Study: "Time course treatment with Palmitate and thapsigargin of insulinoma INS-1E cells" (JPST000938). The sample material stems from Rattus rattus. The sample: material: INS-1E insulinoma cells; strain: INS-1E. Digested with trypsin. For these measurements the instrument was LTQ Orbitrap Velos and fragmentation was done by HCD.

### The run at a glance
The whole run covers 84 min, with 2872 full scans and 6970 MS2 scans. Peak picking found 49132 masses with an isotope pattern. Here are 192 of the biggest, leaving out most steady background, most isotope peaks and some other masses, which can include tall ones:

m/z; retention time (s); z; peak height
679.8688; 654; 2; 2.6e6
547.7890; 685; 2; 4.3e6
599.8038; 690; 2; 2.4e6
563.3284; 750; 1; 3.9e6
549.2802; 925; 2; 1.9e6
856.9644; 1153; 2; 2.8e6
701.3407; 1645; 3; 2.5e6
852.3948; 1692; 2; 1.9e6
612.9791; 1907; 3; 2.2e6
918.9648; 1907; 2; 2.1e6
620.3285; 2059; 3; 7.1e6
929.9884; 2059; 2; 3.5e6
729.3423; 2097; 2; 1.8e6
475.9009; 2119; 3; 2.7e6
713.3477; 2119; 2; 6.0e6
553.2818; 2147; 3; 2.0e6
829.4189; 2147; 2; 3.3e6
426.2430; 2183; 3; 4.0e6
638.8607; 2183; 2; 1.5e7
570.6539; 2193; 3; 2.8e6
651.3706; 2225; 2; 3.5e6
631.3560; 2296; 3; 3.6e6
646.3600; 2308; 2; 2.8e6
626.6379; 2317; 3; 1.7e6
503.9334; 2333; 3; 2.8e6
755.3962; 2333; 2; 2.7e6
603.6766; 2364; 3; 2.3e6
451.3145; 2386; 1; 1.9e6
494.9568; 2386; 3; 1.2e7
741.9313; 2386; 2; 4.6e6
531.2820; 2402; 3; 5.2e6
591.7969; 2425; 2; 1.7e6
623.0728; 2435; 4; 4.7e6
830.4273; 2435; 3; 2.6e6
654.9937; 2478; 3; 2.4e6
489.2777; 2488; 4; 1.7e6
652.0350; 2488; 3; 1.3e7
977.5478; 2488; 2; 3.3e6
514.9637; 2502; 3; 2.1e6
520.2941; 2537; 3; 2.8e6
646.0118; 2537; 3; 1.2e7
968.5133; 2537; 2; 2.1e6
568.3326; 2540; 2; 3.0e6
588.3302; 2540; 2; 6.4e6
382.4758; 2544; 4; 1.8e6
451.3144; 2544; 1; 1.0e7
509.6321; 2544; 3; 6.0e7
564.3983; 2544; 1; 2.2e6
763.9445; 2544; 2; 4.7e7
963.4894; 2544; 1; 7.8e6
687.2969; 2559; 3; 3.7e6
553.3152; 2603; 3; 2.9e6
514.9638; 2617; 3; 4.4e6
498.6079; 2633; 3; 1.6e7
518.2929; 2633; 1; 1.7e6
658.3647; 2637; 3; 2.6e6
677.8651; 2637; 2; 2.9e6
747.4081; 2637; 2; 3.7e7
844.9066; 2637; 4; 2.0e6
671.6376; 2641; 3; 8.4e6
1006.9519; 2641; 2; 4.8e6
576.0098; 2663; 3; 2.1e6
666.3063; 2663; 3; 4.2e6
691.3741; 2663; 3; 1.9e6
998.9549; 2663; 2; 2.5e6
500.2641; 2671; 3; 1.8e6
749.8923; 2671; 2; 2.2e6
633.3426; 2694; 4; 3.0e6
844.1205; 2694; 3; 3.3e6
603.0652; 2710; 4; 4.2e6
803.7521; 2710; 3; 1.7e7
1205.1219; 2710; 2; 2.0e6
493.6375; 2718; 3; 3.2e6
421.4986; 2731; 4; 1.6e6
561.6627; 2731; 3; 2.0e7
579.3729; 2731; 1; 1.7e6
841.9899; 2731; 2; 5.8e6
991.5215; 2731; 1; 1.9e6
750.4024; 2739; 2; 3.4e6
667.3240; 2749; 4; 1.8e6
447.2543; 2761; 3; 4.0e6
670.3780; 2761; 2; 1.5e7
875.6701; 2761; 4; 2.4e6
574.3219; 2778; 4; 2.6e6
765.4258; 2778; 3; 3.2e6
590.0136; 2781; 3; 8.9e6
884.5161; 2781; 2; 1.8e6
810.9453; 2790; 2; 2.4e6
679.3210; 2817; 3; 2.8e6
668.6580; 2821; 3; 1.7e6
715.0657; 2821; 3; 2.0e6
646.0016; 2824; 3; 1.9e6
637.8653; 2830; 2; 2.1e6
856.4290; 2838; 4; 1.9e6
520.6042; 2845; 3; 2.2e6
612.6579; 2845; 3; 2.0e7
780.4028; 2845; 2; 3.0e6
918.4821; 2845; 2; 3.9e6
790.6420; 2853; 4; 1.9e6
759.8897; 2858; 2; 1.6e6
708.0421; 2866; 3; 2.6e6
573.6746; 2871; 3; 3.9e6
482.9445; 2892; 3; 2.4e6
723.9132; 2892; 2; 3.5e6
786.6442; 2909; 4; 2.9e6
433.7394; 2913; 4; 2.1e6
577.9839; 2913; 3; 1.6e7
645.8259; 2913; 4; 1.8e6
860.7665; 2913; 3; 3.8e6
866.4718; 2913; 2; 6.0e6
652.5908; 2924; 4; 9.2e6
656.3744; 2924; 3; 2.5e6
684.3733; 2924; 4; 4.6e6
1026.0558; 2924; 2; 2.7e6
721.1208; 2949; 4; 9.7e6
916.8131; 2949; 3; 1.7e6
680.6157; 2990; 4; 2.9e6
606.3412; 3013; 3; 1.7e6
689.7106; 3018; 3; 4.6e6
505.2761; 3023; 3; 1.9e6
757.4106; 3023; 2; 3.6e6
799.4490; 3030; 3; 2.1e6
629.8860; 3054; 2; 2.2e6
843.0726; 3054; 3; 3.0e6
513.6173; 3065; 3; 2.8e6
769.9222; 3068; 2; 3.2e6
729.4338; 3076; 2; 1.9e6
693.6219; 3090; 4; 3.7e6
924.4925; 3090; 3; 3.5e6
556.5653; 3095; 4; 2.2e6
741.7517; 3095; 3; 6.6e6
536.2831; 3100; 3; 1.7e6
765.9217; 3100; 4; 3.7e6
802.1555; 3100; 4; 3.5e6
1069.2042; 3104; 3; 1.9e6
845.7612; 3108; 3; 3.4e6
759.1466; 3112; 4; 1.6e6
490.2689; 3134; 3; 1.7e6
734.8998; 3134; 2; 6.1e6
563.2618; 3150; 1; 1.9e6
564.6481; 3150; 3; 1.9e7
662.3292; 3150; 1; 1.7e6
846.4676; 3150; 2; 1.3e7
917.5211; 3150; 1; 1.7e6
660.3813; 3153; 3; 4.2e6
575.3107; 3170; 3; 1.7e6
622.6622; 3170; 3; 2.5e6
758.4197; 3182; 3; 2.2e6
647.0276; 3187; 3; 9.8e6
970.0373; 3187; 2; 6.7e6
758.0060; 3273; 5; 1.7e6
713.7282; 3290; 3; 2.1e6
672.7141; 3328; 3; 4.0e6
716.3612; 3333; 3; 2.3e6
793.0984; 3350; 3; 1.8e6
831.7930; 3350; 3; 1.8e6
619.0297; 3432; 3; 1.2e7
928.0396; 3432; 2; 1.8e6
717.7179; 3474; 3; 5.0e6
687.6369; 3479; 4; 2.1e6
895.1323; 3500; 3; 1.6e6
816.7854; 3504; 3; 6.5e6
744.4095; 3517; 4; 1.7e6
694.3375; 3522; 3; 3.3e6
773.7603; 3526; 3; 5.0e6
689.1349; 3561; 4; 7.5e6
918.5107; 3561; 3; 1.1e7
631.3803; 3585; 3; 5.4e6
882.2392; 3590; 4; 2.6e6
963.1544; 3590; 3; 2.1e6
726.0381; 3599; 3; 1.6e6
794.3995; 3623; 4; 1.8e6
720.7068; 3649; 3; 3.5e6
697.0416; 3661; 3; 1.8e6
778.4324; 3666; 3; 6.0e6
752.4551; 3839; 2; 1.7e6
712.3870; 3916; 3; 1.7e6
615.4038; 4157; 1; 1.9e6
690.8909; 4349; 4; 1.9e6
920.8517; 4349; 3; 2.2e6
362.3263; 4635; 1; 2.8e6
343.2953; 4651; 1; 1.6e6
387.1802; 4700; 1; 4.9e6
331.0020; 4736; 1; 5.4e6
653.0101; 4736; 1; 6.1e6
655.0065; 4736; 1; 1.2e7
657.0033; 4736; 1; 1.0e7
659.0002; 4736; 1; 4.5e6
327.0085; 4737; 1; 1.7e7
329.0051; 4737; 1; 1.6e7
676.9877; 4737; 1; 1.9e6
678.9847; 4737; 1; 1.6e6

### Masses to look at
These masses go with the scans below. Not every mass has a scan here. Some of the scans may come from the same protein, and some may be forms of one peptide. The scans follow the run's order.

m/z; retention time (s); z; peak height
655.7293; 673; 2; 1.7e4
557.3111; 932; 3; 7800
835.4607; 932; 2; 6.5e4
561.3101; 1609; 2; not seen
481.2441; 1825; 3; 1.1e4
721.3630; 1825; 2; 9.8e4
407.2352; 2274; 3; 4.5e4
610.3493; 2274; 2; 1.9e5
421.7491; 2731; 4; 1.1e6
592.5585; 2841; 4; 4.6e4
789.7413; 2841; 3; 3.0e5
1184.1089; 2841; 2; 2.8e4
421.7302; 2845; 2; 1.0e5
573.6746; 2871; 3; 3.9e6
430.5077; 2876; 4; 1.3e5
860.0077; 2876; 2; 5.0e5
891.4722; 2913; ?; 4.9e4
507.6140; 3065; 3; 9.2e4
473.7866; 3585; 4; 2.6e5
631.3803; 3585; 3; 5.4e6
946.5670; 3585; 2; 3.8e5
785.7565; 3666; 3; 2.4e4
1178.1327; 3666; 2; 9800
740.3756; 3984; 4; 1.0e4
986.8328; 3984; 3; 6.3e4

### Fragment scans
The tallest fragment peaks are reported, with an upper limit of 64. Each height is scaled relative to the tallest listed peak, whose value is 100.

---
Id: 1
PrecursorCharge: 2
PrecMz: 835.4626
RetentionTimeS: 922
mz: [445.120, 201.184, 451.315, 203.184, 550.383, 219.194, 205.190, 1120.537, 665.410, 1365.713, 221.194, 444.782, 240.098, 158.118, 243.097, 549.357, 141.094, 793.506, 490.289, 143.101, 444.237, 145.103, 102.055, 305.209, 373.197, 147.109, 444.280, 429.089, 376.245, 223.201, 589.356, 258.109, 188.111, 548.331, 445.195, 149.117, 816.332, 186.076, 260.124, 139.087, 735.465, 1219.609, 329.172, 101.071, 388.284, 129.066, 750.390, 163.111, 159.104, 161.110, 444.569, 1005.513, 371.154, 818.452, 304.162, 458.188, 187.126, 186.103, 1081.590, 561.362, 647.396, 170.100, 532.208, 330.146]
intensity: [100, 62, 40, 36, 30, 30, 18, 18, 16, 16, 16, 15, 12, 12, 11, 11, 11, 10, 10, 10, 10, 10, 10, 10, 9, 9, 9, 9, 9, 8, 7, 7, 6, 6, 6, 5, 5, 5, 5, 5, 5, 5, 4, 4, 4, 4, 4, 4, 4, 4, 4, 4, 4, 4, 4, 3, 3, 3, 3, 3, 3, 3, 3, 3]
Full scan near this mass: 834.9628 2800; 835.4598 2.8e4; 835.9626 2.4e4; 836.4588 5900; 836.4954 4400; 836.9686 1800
Suggested sequence: (ac)-AEQSDK(itraq8)DVK(itraq8) (prob. 99%)
From: Cytochrome b5 (Cyb5a, P00173, Rattus norvegicus)
Ion assignments: 451.315 y1+ | 550.383 y2+ | 665.410 y3+ | 549.357 y4++ | 243.097 b2+ | 371.154 b3+ | 458.188 b4+ | 1005.513 b6+ | 1120.537 b7+ | 1219.609 b8+ | 647.396 y3-H2O+ | 750.390 internal SDK(itraq8)D | 101.071 imm. Q | 102.055 imm. E | 305.209 whole tag

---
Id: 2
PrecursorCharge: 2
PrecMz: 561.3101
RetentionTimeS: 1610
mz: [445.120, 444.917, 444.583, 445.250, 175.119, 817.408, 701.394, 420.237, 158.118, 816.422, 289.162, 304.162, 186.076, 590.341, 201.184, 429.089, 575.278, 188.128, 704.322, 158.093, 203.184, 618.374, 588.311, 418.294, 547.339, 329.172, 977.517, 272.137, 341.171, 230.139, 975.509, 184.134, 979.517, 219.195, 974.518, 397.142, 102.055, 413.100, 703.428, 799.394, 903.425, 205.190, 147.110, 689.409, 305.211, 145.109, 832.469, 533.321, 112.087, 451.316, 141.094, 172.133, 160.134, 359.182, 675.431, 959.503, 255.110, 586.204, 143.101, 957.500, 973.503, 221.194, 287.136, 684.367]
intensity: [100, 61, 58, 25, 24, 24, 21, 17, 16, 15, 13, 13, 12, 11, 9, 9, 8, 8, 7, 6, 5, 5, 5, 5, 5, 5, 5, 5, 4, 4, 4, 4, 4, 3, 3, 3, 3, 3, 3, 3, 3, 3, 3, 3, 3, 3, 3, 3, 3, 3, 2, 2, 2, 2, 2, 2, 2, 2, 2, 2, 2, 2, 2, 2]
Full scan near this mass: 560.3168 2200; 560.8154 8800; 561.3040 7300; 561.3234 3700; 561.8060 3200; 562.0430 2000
Suggested sequence: (itraq8)-LEAAEER (prob. 90%)
From: Calnexin (Canx, P35565, Rattus norvegicus) (or a close relative)
Ion assignments: 175.119 y1+ | 304.162 y2+ | 575.278 y5+ | 704.322 y6+ | 418.294 b1+ | 547.339 b2+ | 618.374 b3+ | 689.409 b4+ | 158.093 y1-NH3+ | 287.136 y2-NH3+ | 102.055 imm. E | 112.087 imm. R-NH3 | 305.211 whole tag

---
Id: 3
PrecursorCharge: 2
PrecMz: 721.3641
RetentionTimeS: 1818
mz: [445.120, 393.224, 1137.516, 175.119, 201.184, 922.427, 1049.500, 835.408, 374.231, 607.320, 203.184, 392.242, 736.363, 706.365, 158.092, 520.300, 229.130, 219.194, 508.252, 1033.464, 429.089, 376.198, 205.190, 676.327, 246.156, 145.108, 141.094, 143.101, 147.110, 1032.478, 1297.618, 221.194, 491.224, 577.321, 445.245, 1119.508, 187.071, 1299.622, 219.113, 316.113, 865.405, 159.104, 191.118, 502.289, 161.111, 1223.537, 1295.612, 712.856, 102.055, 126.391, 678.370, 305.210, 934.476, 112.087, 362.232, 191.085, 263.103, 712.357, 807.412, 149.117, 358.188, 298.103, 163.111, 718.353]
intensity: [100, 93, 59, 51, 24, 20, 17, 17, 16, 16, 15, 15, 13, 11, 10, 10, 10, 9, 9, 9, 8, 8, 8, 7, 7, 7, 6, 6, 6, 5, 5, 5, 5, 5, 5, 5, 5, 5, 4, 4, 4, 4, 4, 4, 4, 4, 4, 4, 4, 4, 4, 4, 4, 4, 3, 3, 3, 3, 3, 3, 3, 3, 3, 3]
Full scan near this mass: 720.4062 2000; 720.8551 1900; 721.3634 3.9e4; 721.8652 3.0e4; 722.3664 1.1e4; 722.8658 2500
Suggested sequence: (itraq8)-SQGEEVDFAR (prob. 99%)
From: N(G),N(G)-dimethylarginine dimethylaminohydrolase 1 (Ddah1, O08557, Rattus norvegicus)
Ion assignments: 175.119 y1+ | 246.156 y2+ | 393.224 y3+ | 508.252 y4+ | 607.320 y5+ | 736.363 y6+ | 865.405 y7+ | 922.427 y8+ | 392.242 b1+ | 520.300 b2+ | 577.321 b3+ | 706.365 b4+ | 835.408 b5+ | 934.476 b6+ | 1049.500 b7+ | 158.092 y1-NH3+ | 229.130 y2-NH3+ | 376.198 y3-NH3+ | 491.224 y4-NH3+ | 718.353 y6-H2O+ | 1033.464 y9-NH3+ | 502.289 b2-H2O+ | 1032.478 b7-NH3+ | 678.370 a4+ | 807.412 a5+ | 712.357 parent-H2O++ | 712.856 parent-NH3++ | 187.071 internal GE | 191.118 internal FA-CO | 219.113 internal FA | 263.103 internal DF | 298.103 internal GEE-H2O | 316.113 internal GEE | 102.055 imm. E | 112.087 imm. R-NH3 | 305.210 whole tag

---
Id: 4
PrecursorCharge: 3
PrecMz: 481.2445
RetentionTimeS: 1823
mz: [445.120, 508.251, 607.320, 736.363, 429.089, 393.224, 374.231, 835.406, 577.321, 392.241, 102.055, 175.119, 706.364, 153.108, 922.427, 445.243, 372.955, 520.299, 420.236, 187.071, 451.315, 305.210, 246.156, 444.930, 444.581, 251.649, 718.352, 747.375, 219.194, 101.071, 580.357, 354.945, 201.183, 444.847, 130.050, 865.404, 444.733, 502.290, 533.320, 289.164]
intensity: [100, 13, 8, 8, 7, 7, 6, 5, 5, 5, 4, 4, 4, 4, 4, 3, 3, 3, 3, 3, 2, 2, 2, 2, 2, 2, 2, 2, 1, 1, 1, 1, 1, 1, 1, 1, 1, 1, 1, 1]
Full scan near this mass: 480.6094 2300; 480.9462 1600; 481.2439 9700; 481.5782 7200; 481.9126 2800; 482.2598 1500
Same neutral mass as scan 3, at another charge and at about the same time. The peaks in common include that scan's y1+, y2+, y3+, y4+, y5+, y6+, y7+ and y8+.
Suggested sequence: (itraq8)-SQGEEVDFAR (prob. 99%)
From: N(G),N(G)-dimethylarginine dimethylaminohydrolase 1 (Ddah1, O08557, Rattus norvegicus)
Ion assignments: 175.119 y1+ | 246.156 y2+ | 393.224 y3+ | 508.251 y4+ | 607.320 y5+ | 736.363 y6+ | 865.404 y7+ | 922.427 y8+ | 392.241 b1+ | 520.299 b2+ | 577.321 b3+ | 706.364 b4+ | 835.406 b5+ | 718.352 y6-H2O+ | 502.290 b2-H2O+ | 101.071 imm. Q | 102.055 imm. E | 305.210 whole tag

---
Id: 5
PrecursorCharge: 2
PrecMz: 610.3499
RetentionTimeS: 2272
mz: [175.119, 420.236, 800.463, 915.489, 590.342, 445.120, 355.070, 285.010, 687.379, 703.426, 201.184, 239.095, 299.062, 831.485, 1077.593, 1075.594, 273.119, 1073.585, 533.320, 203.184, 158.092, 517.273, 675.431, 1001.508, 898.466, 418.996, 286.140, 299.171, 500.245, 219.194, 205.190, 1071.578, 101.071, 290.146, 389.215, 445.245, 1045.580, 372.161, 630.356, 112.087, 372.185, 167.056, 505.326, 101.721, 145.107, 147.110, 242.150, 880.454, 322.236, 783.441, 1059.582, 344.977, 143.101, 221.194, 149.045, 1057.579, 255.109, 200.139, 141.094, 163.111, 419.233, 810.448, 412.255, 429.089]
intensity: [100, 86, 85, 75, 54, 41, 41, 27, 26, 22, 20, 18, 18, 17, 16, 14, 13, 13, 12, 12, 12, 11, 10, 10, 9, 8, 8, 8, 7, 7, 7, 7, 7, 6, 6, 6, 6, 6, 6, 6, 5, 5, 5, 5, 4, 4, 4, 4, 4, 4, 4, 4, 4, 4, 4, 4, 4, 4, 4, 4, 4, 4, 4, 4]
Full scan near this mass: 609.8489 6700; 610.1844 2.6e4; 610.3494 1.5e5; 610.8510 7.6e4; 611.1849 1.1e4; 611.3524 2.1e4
Suggested sequence: (itraq8)-DLGIQVDR (prob. 99%)
From: DNA (cytosine-5)-methyltransferase 3A (Dnmt3a, Q1LZ53, Rattus norvegicus)
Ion assignments: 175.119 y1+ | 290.146 y2+ | 389.215 y3+ | 517.273 y4+ | 630.356 y5+ | 687.379 y6+ | 800.463 y7+ | 420.236 b1+ | 533.320 b2+ | 590.342 b3+ | 703.426 b4+ | 831.485 b5+ | 1045.580 b7+ | 158.092 y1-NH3+ | 273.119 y2-NH3+ | 372.185 y3-NH3+ | 500.245 y4-NH3+ | 783.441 y7-NH3+ | 505.326 a2+ | 675.431 a4+ | 242.150 internal IQ | 299.171 internal GIQ | 412.255 internal LGIQ | 101.071 imm. Q | 112.087 imm. R-NH3

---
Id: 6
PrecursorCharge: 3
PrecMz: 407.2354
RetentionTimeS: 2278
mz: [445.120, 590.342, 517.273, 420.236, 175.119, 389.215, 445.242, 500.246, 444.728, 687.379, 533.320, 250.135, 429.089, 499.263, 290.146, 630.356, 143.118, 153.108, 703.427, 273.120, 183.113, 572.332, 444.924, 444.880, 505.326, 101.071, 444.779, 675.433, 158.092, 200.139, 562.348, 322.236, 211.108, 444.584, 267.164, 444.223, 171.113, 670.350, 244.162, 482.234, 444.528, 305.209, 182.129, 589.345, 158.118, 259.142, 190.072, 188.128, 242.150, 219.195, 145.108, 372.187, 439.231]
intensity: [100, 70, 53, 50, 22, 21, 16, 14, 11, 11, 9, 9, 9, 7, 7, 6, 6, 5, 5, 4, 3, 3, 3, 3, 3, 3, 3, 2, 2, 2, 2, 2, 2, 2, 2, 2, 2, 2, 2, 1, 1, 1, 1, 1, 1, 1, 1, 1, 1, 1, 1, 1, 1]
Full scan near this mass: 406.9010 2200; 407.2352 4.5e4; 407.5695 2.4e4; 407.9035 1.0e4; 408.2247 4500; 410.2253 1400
Same neutral mass as scan 5, in a different charge state and at about the same time. Shared peaks include scan 5's b3+, b4+, y1+, y2+, y3+, y4+, y5+ and y6+.
Suggested sequence: (itraq8)-DLGIQVDR (prob. 99%)
From: DNA (cytosine-5)-methyltransferase 3A (Dnmt3a, Q1LZ53, Rattus norvegicus)
Ion assignments: 175.119 y1+ | 290.146 y2+ | 389.215 y3+ | 517.273 y4+ | 259.142 y4++ | 630.356 y5+ | 687.379 y6+ | 420.236 b1+ | 533.320 b2+ | 590.342 b3+ | 703.427 b4+ | 158.092 y1-NH3+ | 273.120 y2-NH3+ | 372.187 y3-NH3+ | 499.263 y4-H2O+ | 500.246 y4-NH3+ | 250.135 y4-H2O++ | 670.350 y6-NH3+ | 572.332 b3-H2O+ | 505.326 a2+ | 562.348 a3+ | 675.433 a4+ | 143.118 internal LG-CO | 171.113 internal LG | 242.150 internal IQ | 101.071 imm. Q | 305.209 whole tag

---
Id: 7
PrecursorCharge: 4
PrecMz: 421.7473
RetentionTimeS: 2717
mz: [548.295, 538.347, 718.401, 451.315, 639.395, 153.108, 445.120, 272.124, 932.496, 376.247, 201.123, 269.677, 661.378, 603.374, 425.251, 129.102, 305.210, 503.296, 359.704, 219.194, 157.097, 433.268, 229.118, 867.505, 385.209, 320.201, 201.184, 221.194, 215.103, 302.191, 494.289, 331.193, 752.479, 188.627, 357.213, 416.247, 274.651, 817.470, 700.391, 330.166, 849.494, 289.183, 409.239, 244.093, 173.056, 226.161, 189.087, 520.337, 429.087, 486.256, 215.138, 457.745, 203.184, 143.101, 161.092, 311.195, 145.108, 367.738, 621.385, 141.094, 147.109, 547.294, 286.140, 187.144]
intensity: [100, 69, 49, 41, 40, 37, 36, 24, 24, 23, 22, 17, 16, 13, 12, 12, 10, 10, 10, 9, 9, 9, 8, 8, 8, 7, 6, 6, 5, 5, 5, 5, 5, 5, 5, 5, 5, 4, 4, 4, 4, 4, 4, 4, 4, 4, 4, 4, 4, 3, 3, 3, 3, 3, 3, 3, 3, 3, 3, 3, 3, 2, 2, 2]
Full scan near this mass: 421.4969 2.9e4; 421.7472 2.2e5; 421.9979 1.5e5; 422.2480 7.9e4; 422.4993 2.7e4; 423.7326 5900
Suggested sequence: (itraq8)-AGDLGVDLTSK(itraq8) (prob. 99%)
From: Electron transfer flavoprotein subunit beta (Etfb, Q68FU3, Rattus norvegicus)
Ion assignments: 451.315 y1+ | 226.161 y1++ | 538.347 y2+ | 269.677 y2++ | 639.395 y3+ | 320.201 y3++ | 752.479 y4+ | 867.505 y5+ | 376.247 b1+ | 433.268 b2+ | 548.295 b3+ | 661.378 b4+ | 718.401 b5+ | 817.470 b6+ | 932.496 b7+ | 520.337 y2-H2O+ | 621.385 y3-H2O+ | 311.195 y3-H2O++ | 367.738 y4-H2O++ | 849.494 y5-H2O+ | 425.251 y5-H2O++ | 503.296 y7-H2O++ | 700.391 b5-H2O+ | 129.102 internal GV-CO | 157.097 internal GV | 161.092 internal TS-CO | 173.056 internal GD | 187.144 internal LT-CO | 189.087 internal TS | 201.123 internal DL-CO | 215.103 internal VD | 215.138 internal LT | 229.118 internal DL | 272.124 internal GVD | 286.140 internal GDL | 330.166 internal DLT | 385.209 internal DLGV | 305.210 whole tag

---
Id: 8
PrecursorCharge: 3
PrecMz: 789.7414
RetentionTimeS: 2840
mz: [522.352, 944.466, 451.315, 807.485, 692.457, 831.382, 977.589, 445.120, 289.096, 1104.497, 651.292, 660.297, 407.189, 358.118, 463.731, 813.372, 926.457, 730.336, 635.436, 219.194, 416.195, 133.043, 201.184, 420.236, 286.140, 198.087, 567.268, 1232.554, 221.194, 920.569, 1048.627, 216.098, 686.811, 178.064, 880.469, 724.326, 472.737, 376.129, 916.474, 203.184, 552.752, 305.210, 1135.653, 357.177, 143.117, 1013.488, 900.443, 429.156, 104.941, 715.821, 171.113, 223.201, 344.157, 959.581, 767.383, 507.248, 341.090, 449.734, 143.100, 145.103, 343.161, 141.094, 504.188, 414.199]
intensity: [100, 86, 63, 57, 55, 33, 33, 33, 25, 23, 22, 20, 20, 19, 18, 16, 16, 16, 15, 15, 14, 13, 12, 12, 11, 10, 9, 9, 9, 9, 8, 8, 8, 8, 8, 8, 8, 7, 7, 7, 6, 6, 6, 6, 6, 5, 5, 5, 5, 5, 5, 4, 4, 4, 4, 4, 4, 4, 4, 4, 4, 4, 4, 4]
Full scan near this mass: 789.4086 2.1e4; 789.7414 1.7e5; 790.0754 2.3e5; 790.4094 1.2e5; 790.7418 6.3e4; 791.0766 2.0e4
Suggested sequence: (itraq8)-DM(ox)YTIC(cam)QSAGLDGLAK(itraq8) (prob. 99%)
From: SPT6 homolog, histone chaperone and transcription elongation factor (Supt6h, F1LR36, Rattus norvegicus)
Ion assignments: 451.315 y1+ | 522.352 y2+ | 635.436 y3+ | 692.457 y4+ | 807.485 y5+ | 920.569 y6+ | 977.589 y7+ | 1048.627 y8+ | 1135.653 y9+ | 420.236 b1+ | 567.268 b2+ | 730.336 b3+ | 831.382 b4+ | 944.466 b5+ | 1104.497 b6+ | 1232.554 b7+ | 959.581 y7-H2O+ | 767.383 b4-CH4SO+ | 813.372 b4-H2O+ | 880.469 b5-CH4SO+ | 926.457 b5-H2O+ | 916.474 a5+ | 143.117 internal GL-CO | 171.113 internal GL | 198.087 internal QS-H2O | 216.098 internal QS | 286.140 internal GLD | 289.096 internal C(cam)Q | 343.161 internal GLDG | 344.157 internal QSAG | 357.177 internal AGLD | 358.118 internal C(cam)QS-H2O | 376.129 internal C(cam)QS | 133.043 imm. C(cam) | 305.210 whole tag

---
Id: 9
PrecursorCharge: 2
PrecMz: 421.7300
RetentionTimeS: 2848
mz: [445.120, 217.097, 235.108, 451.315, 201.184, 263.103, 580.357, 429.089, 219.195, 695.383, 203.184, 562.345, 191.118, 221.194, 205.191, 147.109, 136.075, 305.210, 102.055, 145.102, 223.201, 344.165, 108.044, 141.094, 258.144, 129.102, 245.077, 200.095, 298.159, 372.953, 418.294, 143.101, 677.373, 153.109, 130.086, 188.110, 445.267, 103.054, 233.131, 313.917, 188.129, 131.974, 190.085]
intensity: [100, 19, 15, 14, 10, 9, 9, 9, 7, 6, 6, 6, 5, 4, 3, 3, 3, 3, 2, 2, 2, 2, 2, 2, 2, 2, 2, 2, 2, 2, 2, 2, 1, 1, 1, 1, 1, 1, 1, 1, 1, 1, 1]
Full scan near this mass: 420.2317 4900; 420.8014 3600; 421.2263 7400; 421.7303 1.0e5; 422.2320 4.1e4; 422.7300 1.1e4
Suggested sequence: unassigned

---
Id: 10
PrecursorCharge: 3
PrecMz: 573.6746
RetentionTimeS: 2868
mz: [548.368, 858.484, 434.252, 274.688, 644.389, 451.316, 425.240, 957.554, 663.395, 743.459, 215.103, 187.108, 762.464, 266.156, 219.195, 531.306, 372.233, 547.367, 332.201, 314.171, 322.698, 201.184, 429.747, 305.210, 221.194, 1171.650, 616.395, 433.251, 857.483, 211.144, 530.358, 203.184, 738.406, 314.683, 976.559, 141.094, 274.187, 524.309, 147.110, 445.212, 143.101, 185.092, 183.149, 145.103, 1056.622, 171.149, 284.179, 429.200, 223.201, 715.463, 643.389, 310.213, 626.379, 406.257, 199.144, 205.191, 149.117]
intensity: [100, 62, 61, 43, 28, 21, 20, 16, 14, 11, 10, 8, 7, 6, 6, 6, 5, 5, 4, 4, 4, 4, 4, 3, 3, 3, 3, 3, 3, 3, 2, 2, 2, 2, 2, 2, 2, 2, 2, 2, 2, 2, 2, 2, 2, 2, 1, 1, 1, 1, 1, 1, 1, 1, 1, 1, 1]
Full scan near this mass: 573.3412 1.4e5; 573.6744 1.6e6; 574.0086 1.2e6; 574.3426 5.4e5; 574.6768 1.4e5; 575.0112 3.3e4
Suggested sequence: (itraq8)-EPLVDVVDPK(itraq8) (prob. 99%)
From: Protein arginine N-methyltransferase 1 (Prmt1, Q63009, Rattus norvegicus)
Ion assignments: 451.316 y1+ | 548.368 y2+ | 274.688 y2++ | 663.395 y3+ | 332.201 y3++ | 762.464 y4+ | 976.559 y6+ | 643.389 y9++ | 434.252 b1+ | 531.306 b2+ | 644.389 b3+ | 743.459 b4+ | 858.484 b5+ | 957.554 b6+ | 1056.622 b7+ | 1171.650 b8+ | 530.358 y2-H2O+ | 626.379 b3-H2O+ | 406.257 a1+ | 616.395 a3+ | 715.463 a4+ | 171.149 internal VV-CO | 183.149 internal PL-CO | 187.108 internal VD-CO | 199.144 internal VV | 211.144 internal PL | 215.103 internal VD | 310.213 internal PLV | 314.171 internal VDV | 425.240 internal PLVD | 429.200 internal DVVD | 524.309 internal PLVDV | 305.210 whole tag

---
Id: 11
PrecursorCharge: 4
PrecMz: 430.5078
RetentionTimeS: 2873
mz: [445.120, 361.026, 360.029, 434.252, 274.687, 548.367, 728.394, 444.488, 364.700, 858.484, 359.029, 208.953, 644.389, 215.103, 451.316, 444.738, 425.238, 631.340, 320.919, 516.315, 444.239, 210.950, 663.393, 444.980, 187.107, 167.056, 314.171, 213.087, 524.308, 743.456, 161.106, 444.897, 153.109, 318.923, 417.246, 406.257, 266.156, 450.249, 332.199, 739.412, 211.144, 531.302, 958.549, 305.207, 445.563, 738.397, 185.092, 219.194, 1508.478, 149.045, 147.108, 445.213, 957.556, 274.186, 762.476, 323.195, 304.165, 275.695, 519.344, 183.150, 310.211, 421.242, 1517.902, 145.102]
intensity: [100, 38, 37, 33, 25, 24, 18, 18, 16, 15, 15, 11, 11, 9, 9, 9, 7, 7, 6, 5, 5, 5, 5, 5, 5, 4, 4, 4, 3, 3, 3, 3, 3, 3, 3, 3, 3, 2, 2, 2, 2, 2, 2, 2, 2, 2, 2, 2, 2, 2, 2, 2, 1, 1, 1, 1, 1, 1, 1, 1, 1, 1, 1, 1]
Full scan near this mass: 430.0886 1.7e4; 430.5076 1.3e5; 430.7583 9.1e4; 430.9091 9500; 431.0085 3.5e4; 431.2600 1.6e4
The same neutral mass as scan 10, at another charge and at about the same time. The peaks in common include that scan's b4+, b5+, b6+, y1+, y2+, y2++, y3+ and y3++.
Suggested sequence: (itraq8)-EPLVDVVDPK(itraq8) (prob. 99%)
From: Protein arginine N-methyltransferase 1 (Prmt1, Q63009, Rattus norvegicus)
Ion assignments: 451.316 y1+ | 548.367 y2+ | 274.687 y2++ | 663.393 y3+ | 332.199 y3++ | 434.252 b1+ | 531.302 b2+ | 644.389 b3+ | 743.456 b4+ | 858.484 b5+ | 957.556 b6+ | 323.195 y3-H2O++ | 958.549 y6-H2O+ | 406.257 a1+ | 310.211 internal PLV | 314.171 internal VDV | 425.238 internal PLVD | 524.308 internal PLVDV | 305.207 whole tag

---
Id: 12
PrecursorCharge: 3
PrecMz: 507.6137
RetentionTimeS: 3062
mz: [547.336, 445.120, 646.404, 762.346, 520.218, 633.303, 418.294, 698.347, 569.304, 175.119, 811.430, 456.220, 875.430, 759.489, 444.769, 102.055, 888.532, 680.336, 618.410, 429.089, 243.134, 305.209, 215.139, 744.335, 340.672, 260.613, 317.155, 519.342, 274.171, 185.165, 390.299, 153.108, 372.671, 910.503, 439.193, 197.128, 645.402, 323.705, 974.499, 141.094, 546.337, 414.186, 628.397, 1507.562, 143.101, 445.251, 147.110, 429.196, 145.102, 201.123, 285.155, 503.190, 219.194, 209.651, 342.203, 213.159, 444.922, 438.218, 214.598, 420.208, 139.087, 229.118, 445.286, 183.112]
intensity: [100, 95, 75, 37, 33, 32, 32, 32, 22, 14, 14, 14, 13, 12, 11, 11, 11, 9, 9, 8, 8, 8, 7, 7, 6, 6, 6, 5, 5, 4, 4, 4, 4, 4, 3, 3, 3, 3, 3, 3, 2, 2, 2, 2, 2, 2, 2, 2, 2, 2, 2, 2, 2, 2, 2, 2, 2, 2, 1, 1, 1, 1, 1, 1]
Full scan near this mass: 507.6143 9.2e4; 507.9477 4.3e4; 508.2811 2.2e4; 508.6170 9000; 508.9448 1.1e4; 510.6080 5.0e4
Suggested sequence: (itraq8)-IEVIEIM(ox)T(-h2o)DR (prob. 55%) / (itraq8)-IEVIEIM(ox)TD(-h2o)R (prob. 35%)
From: Heterogeneous nuclear ribonucleoprotein A1 (Hnrnpa1, P04256, Rattus norvegicus)
Ion assignments (first sequence): 175.119 y1+ | 520.218 y4+ | 260.613 y4++ | 633.303 y5+ | 317.155 y5++ | 762.346 y6+ | 875.430 y7+ | 438.218 y7++ | 974.499 y8+ | 418.294 b1+ | 547.336 b2+ | 646.404 b3+ | 759.489 b4+ | 888.532 b5+ | 456.220 y4-CH4SO+ | 503.190 y4-NH3+ | 569.304 y5-CH4SO+ | 285.155 y5-CH4SO++ | 698.347 y6-CH4SO+ | 744.335 y6-H2O+ | 372.671 y6-H2O++ | 811.430 y7-CH4SO+ | 910.503 y8-CH4SO+ | 628.397 b3-H2O+ | 390.299 a1+ | 519.342 a2+ | 618.410 a3+ | 185.165 internal VI-CO | 201.123 internal EV-CO | 213.159 internal VI | 215.139 internal IE-CO | 229.118 internal EV | 243.134 internal IE | 342.203 internal EVI | 102.055 imm. E | 305.209 whole tag

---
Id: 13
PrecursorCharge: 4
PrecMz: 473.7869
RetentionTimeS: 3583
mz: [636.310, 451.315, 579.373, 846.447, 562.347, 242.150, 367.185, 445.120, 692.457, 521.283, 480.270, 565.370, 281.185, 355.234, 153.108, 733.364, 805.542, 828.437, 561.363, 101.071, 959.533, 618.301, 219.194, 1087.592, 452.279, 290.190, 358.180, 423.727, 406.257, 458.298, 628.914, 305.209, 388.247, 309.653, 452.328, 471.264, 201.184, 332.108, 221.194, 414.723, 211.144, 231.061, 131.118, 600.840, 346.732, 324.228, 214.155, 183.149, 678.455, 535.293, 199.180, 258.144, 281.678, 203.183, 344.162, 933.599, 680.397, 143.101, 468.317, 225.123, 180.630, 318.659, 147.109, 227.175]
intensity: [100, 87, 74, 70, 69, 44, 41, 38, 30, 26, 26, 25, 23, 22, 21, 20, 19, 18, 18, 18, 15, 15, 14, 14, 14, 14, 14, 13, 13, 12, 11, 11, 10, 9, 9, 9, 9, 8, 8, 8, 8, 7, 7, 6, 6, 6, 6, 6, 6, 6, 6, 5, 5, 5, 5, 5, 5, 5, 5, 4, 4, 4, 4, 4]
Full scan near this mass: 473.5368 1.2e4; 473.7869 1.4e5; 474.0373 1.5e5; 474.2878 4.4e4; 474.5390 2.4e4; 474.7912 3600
Suggested sequence: (itraq8)-TDDPLLQLLQK(itraq8) (prob. 99%)
From: m7GpppX diphosphatase (Dcps, Q8K4F7, Rattus norvegicus)
Ion assignments: 451.315 y1+ | 579.373 y2+ | 290.190 y2++ | 692.457 y3+ | 346.732 y3++ | 805.542 y4+ | 933.599 y5+ | 628.914 y8++ | 406.257 b1+ | 521.283 b2+ | 636.310 b3+ | 733.364 b4+ | 846.447 b5+ | 959.533 b6+ | 1087.592 b7+ | 561.363 y2-H2O+ | 562.347 y2-NH3+ | 281.678 y2-NH3++ | 618.301 b3-H2O+ | 828.437 b5-H2O+ | 183.149 internal PL-CO | 199.180 internal LL-CO | 211.144 internal PL | 214.155 internal LQ-CO | 227.175 internal LL | 231.061 internal DD | 242.150 internal LQ | 324.228 internal PLL | 355.234 internal LLQ | 452.279 internal PLLQ | 468.317 internal LLQL | 565.370 internal PLLQL | 678.455 internal PLLQLL | 101.071 imm. Q | 305.209 whole tag

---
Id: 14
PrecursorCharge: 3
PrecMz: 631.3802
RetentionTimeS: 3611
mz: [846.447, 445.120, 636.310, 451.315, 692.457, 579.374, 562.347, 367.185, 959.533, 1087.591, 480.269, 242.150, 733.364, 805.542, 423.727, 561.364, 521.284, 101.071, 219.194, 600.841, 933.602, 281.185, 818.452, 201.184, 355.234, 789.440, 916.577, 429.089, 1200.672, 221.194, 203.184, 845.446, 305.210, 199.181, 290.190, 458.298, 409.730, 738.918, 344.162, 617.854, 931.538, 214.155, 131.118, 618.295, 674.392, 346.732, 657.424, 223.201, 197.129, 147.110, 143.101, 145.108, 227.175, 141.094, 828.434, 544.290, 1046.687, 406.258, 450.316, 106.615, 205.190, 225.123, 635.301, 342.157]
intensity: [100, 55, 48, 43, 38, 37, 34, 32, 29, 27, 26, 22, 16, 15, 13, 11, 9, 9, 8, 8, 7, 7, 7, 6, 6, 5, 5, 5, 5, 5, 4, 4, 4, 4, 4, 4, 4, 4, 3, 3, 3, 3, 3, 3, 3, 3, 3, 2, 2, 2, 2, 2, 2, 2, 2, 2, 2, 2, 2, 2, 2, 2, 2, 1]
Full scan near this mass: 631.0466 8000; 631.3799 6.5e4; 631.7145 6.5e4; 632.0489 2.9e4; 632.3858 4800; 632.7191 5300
Same neutral mass as scan 13, in a different charge state and at about the same time. Shared peaks include scan 13's b7+, y1+, y2+, y2++, y3+, y3++, y4+ and y5+.
Suggested sequence: (itraq8)-TDDPLLQLLQK(itraq8) (prob. 99%)
From: m7GpppX diphosphatase (Dcps, Q8K4F7, Rattus norvegicus)
Ion assignments: 451.315 y1+ | 579.374 y2+ | 290.190 y2++ | 692.457 y3+ | 346.732 y3++ | 805.542 y4+ | 933.602 y5+ | 1046.687 y6+ | 406.258 b1+ | 521.284 b2+ | 636.310 b3+ | 733.364 b4+ | 846.447 b5+ | 959.533 b6+ | 1087.591 b7+ | 1200.672 b8+ | 561.364 y2-H2O+ | 562.347 y2-NH3+ | 916.577 y5-NH3+ | 618.295 b3-H2O+ | 828.434 b5-H2O+ | 818.452 a5+ | 931.538 a6+ | 199.181 internal LL-CO | 214.155 internal LQ-CO | 227.175 internal LL | 242.150 internal LQ | 355.234 internal LLQ | 101.071 imm. Q | 305.210 whole tag

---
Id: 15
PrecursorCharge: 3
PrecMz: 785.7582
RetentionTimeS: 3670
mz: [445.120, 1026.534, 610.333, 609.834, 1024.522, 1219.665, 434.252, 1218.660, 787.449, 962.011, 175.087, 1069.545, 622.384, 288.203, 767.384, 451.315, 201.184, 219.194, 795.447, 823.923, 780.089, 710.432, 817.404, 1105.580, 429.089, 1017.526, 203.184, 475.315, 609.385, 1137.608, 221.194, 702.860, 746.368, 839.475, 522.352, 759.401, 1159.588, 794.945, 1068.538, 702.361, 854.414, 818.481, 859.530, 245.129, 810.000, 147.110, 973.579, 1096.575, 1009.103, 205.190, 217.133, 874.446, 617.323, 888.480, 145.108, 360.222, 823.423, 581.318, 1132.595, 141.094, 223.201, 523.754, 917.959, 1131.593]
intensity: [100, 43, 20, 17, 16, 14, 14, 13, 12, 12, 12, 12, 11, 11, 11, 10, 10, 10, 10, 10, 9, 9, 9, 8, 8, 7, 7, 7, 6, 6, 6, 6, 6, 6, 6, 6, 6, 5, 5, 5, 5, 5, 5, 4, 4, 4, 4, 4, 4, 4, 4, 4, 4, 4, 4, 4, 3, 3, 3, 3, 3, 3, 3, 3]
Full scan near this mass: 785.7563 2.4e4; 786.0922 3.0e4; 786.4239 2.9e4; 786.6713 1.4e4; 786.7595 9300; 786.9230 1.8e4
Suggested sequence: (itraq8)-EFADSLGIPFLETSAK(itraq8) with a sodium ion in place of a proton (+21.982 Da); the site is not settled (prob. 90%)
From: Ras-related protein Rab-1A (Rab1A, Q6NYB7, Rattus norvegicus)
Ion assignments: 451.315 y1+ | 522.352 y2+ | 609.385 y3+ | 710.432 y4+ | 1218.660 y8+ | 609.834 y8++ | 794.945 y12++ | 434.252 b1+ | 581.318 b2+ | 767.384 b4+ | 854.414 b5+ | 1024.522 b7+ | 1137.608 b8+ | 780.089 parent-NH3+++ | 610.333 y8++ iso1 | 795.447 y12++ iso1 | 1219.665 y8+ iso1

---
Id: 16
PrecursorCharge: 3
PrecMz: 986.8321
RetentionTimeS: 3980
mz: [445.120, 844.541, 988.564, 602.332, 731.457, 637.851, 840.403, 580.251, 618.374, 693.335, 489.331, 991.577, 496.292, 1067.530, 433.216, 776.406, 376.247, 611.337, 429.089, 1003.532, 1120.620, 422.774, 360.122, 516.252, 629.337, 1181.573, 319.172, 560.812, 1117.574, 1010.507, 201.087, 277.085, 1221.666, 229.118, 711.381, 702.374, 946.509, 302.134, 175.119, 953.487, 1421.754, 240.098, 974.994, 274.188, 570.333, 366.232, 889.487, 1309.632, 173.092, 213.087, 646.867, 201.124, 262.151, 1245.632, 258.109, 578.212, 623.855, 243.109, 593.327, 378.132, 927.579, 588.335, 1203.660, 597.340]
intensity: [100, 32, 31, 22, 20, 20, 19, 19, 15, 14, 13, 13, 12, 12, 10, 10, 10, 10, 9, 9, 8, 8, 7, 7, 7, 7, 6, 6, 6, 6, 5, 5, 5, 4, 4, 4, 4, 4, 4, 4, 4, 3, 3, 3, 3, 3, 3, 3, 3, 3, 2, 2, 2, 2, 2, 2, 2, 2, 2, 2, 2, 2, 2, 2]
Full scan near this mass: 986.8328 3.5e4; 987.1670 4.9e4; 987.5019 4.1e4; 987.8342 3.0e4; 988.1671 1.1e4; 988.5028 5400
Suggested sequence: (itraq8)-AIELLM(ox)ETAEVEQNGGLFIM(ox)NGSR (prob. 99%)
From: Phosphorylated adapter RNA export protein (Phax, Q63068, Rattus norvegicus)
Ion assignments: 175.119 y1+ | 262.151 y2+ | 319.172 y3+ | 433.216 y4+ | 580.251 y5+ | 693.335 y6+ | 840.403 y7+ | 953.487 y8+ | 1010.507 y9+ | 1067.530 y10+ | 1181.573 y11+ | 1309.632 y12+ | 376.247 b1+ | 489.331 b2+ | 618.374 b3+ | 731.457 b4+ | 844.541 b5+ | 991.577 b6+ | 1120.620 b7+ | 1221.666 b8+ | 1421.754 b10+ | 516.252 y5-CH4SO+ | 629.337 y6-CH4SO+ | 776.406 y7-CH4SO+ | 889.487 y8-CH4SO+ | 946.509 y9-CH4SO+ | 1003.532 y10-CH4SO+ | 1117.574 y11-CH4SO+ | 1245.632 y12-CH4SO+ | 927.579 b6-CH4SO+ | 1203.660 b8-H2O+ | 173.092 internal TA | 201.087 internal AE | 201.124 internal EV-CO | 229.118 internal EV | 240.098 internal EQ-H2O | 243.109 internal QN | 258.109 internal EQ | 277.085 internal M(ox)E | 302.134 internal ETA | 360.122 internal M(ox)ET-H2O | 378.132 internal M(ox)ET

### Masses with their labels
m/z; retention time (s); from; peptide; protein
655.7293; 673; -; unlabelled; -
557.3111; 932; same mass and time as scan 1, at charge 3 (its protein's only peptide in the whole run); (ac)-AEQSDK(itraq8)DVK(itraq8); Cyb5a (rests on one peptide)
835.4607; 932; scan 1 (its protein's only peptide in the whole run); (ac)-AEQSDK(itraq8)DVK(itraq8); Cyb5a (rests on one peptide)
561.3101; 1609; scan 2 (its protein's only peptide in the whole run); (itraq8)-LEAAEER; Canx (or a close relative) (rests on one peptide)
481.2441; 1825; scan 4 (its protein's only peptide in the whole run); (itraq8)-SQGEEVDFAR; Ddah1 (rests on one peptide)
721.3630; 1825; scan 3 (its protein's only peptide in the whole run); (itraq8)-SQGEEVDFAR; Ddah1 (rests on one peptide)
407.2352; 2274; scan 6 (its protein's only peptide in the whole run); (itraq8)-DLGIQVDR; Dnmt3a (rests on one peptide)
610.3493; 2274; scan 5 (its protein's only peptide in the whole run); (itraq8)-DLGIQVDR; Dnmt3a (rests on one peptide)
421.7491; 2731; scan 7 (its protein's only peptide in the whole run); (itraq8)-AGDLGVDLTSK(itraq8); Etfb (rests on one peptide)
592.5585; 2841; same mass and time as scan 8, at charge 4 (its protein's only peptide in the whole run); (itraq8)-DM(ox)YTIC(cam)QSAGLDGLAK(itraq8); Supt6h (rests on one peptide)
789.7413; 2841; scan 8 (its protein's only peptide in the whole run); (itraq8)-DM(ox)YTIC(cam)QSAGLDGLAK(itraq8); Supt6h (rests on one peptide)
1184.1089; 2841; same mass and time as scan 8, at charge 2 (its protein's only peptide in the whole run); (itraq8)-DM(ox)YTIC(cam)QSAGLDGLAK(itraq8); Supt6h (rests on one peptide)
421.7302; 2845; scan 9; unlabelled; -
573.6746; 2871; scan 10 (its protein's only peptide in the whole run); (itraq8)-EPLVDVVDPK(itraq8); Prmt1 (rests on one peptide)
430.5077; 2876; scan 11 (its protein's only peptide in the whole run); (itraq8)-EPLVDVVDPK(itraq8); Prmt1 (rests on one peptide)
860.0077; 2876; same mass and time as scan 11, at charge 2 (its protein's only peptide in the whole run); (itraq8)-EPLVDVVDPK(itraq8); Prmt1 (rests on one peptide)
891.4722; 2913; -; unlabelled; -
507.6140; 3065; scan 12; (itraq8)-IEVIEIM(ox)T(-h2o)DR (site uncertain); Hnrnpa1
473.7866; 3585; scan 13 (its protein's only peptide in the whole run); (itraq8)-TDDPLLQLLQK(itraq8); Dcps (rests on one peptide)
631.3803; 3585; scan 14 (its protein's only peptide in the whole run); (itraq8)-TDDPLLQLLQK(itraq8); Dcps (rests on one peptide)
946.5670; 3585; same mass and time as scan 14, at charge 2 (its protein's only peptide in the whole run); (itraq8)-TDDPLLQLLQK(itraq8); Dcps (rests on one peptide)
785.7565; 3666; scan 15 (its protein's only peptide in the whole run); (itraq8)-EFADSLGIPFLETSAK(itraq8) with a sodium ion in place of a proton (+21.982 Da); the site is not settled; Rab1A (rests on one peptide)
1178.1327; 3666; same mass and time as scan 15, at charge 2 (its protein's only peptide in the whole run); (itraq8)-EFADSLGIPFLETSAK(itraq8), carrying a sodium ion in place of a proton (+21.982 Da) at an undetermined site; Rab1A (rests on one peptide)
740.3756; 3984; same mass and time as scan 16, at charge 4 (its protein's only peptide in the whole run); (itraq8)-AIELLM(ox)ETAEVEQNGGLFIM(ox)NGSR; Phax (rests on one peptide)
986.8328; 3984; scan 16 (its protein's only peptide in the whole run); (itraq8)-AIELLM(ox)ETAEVEQNGGLFIM(ox)NGSR; Phax (rests on one peptide)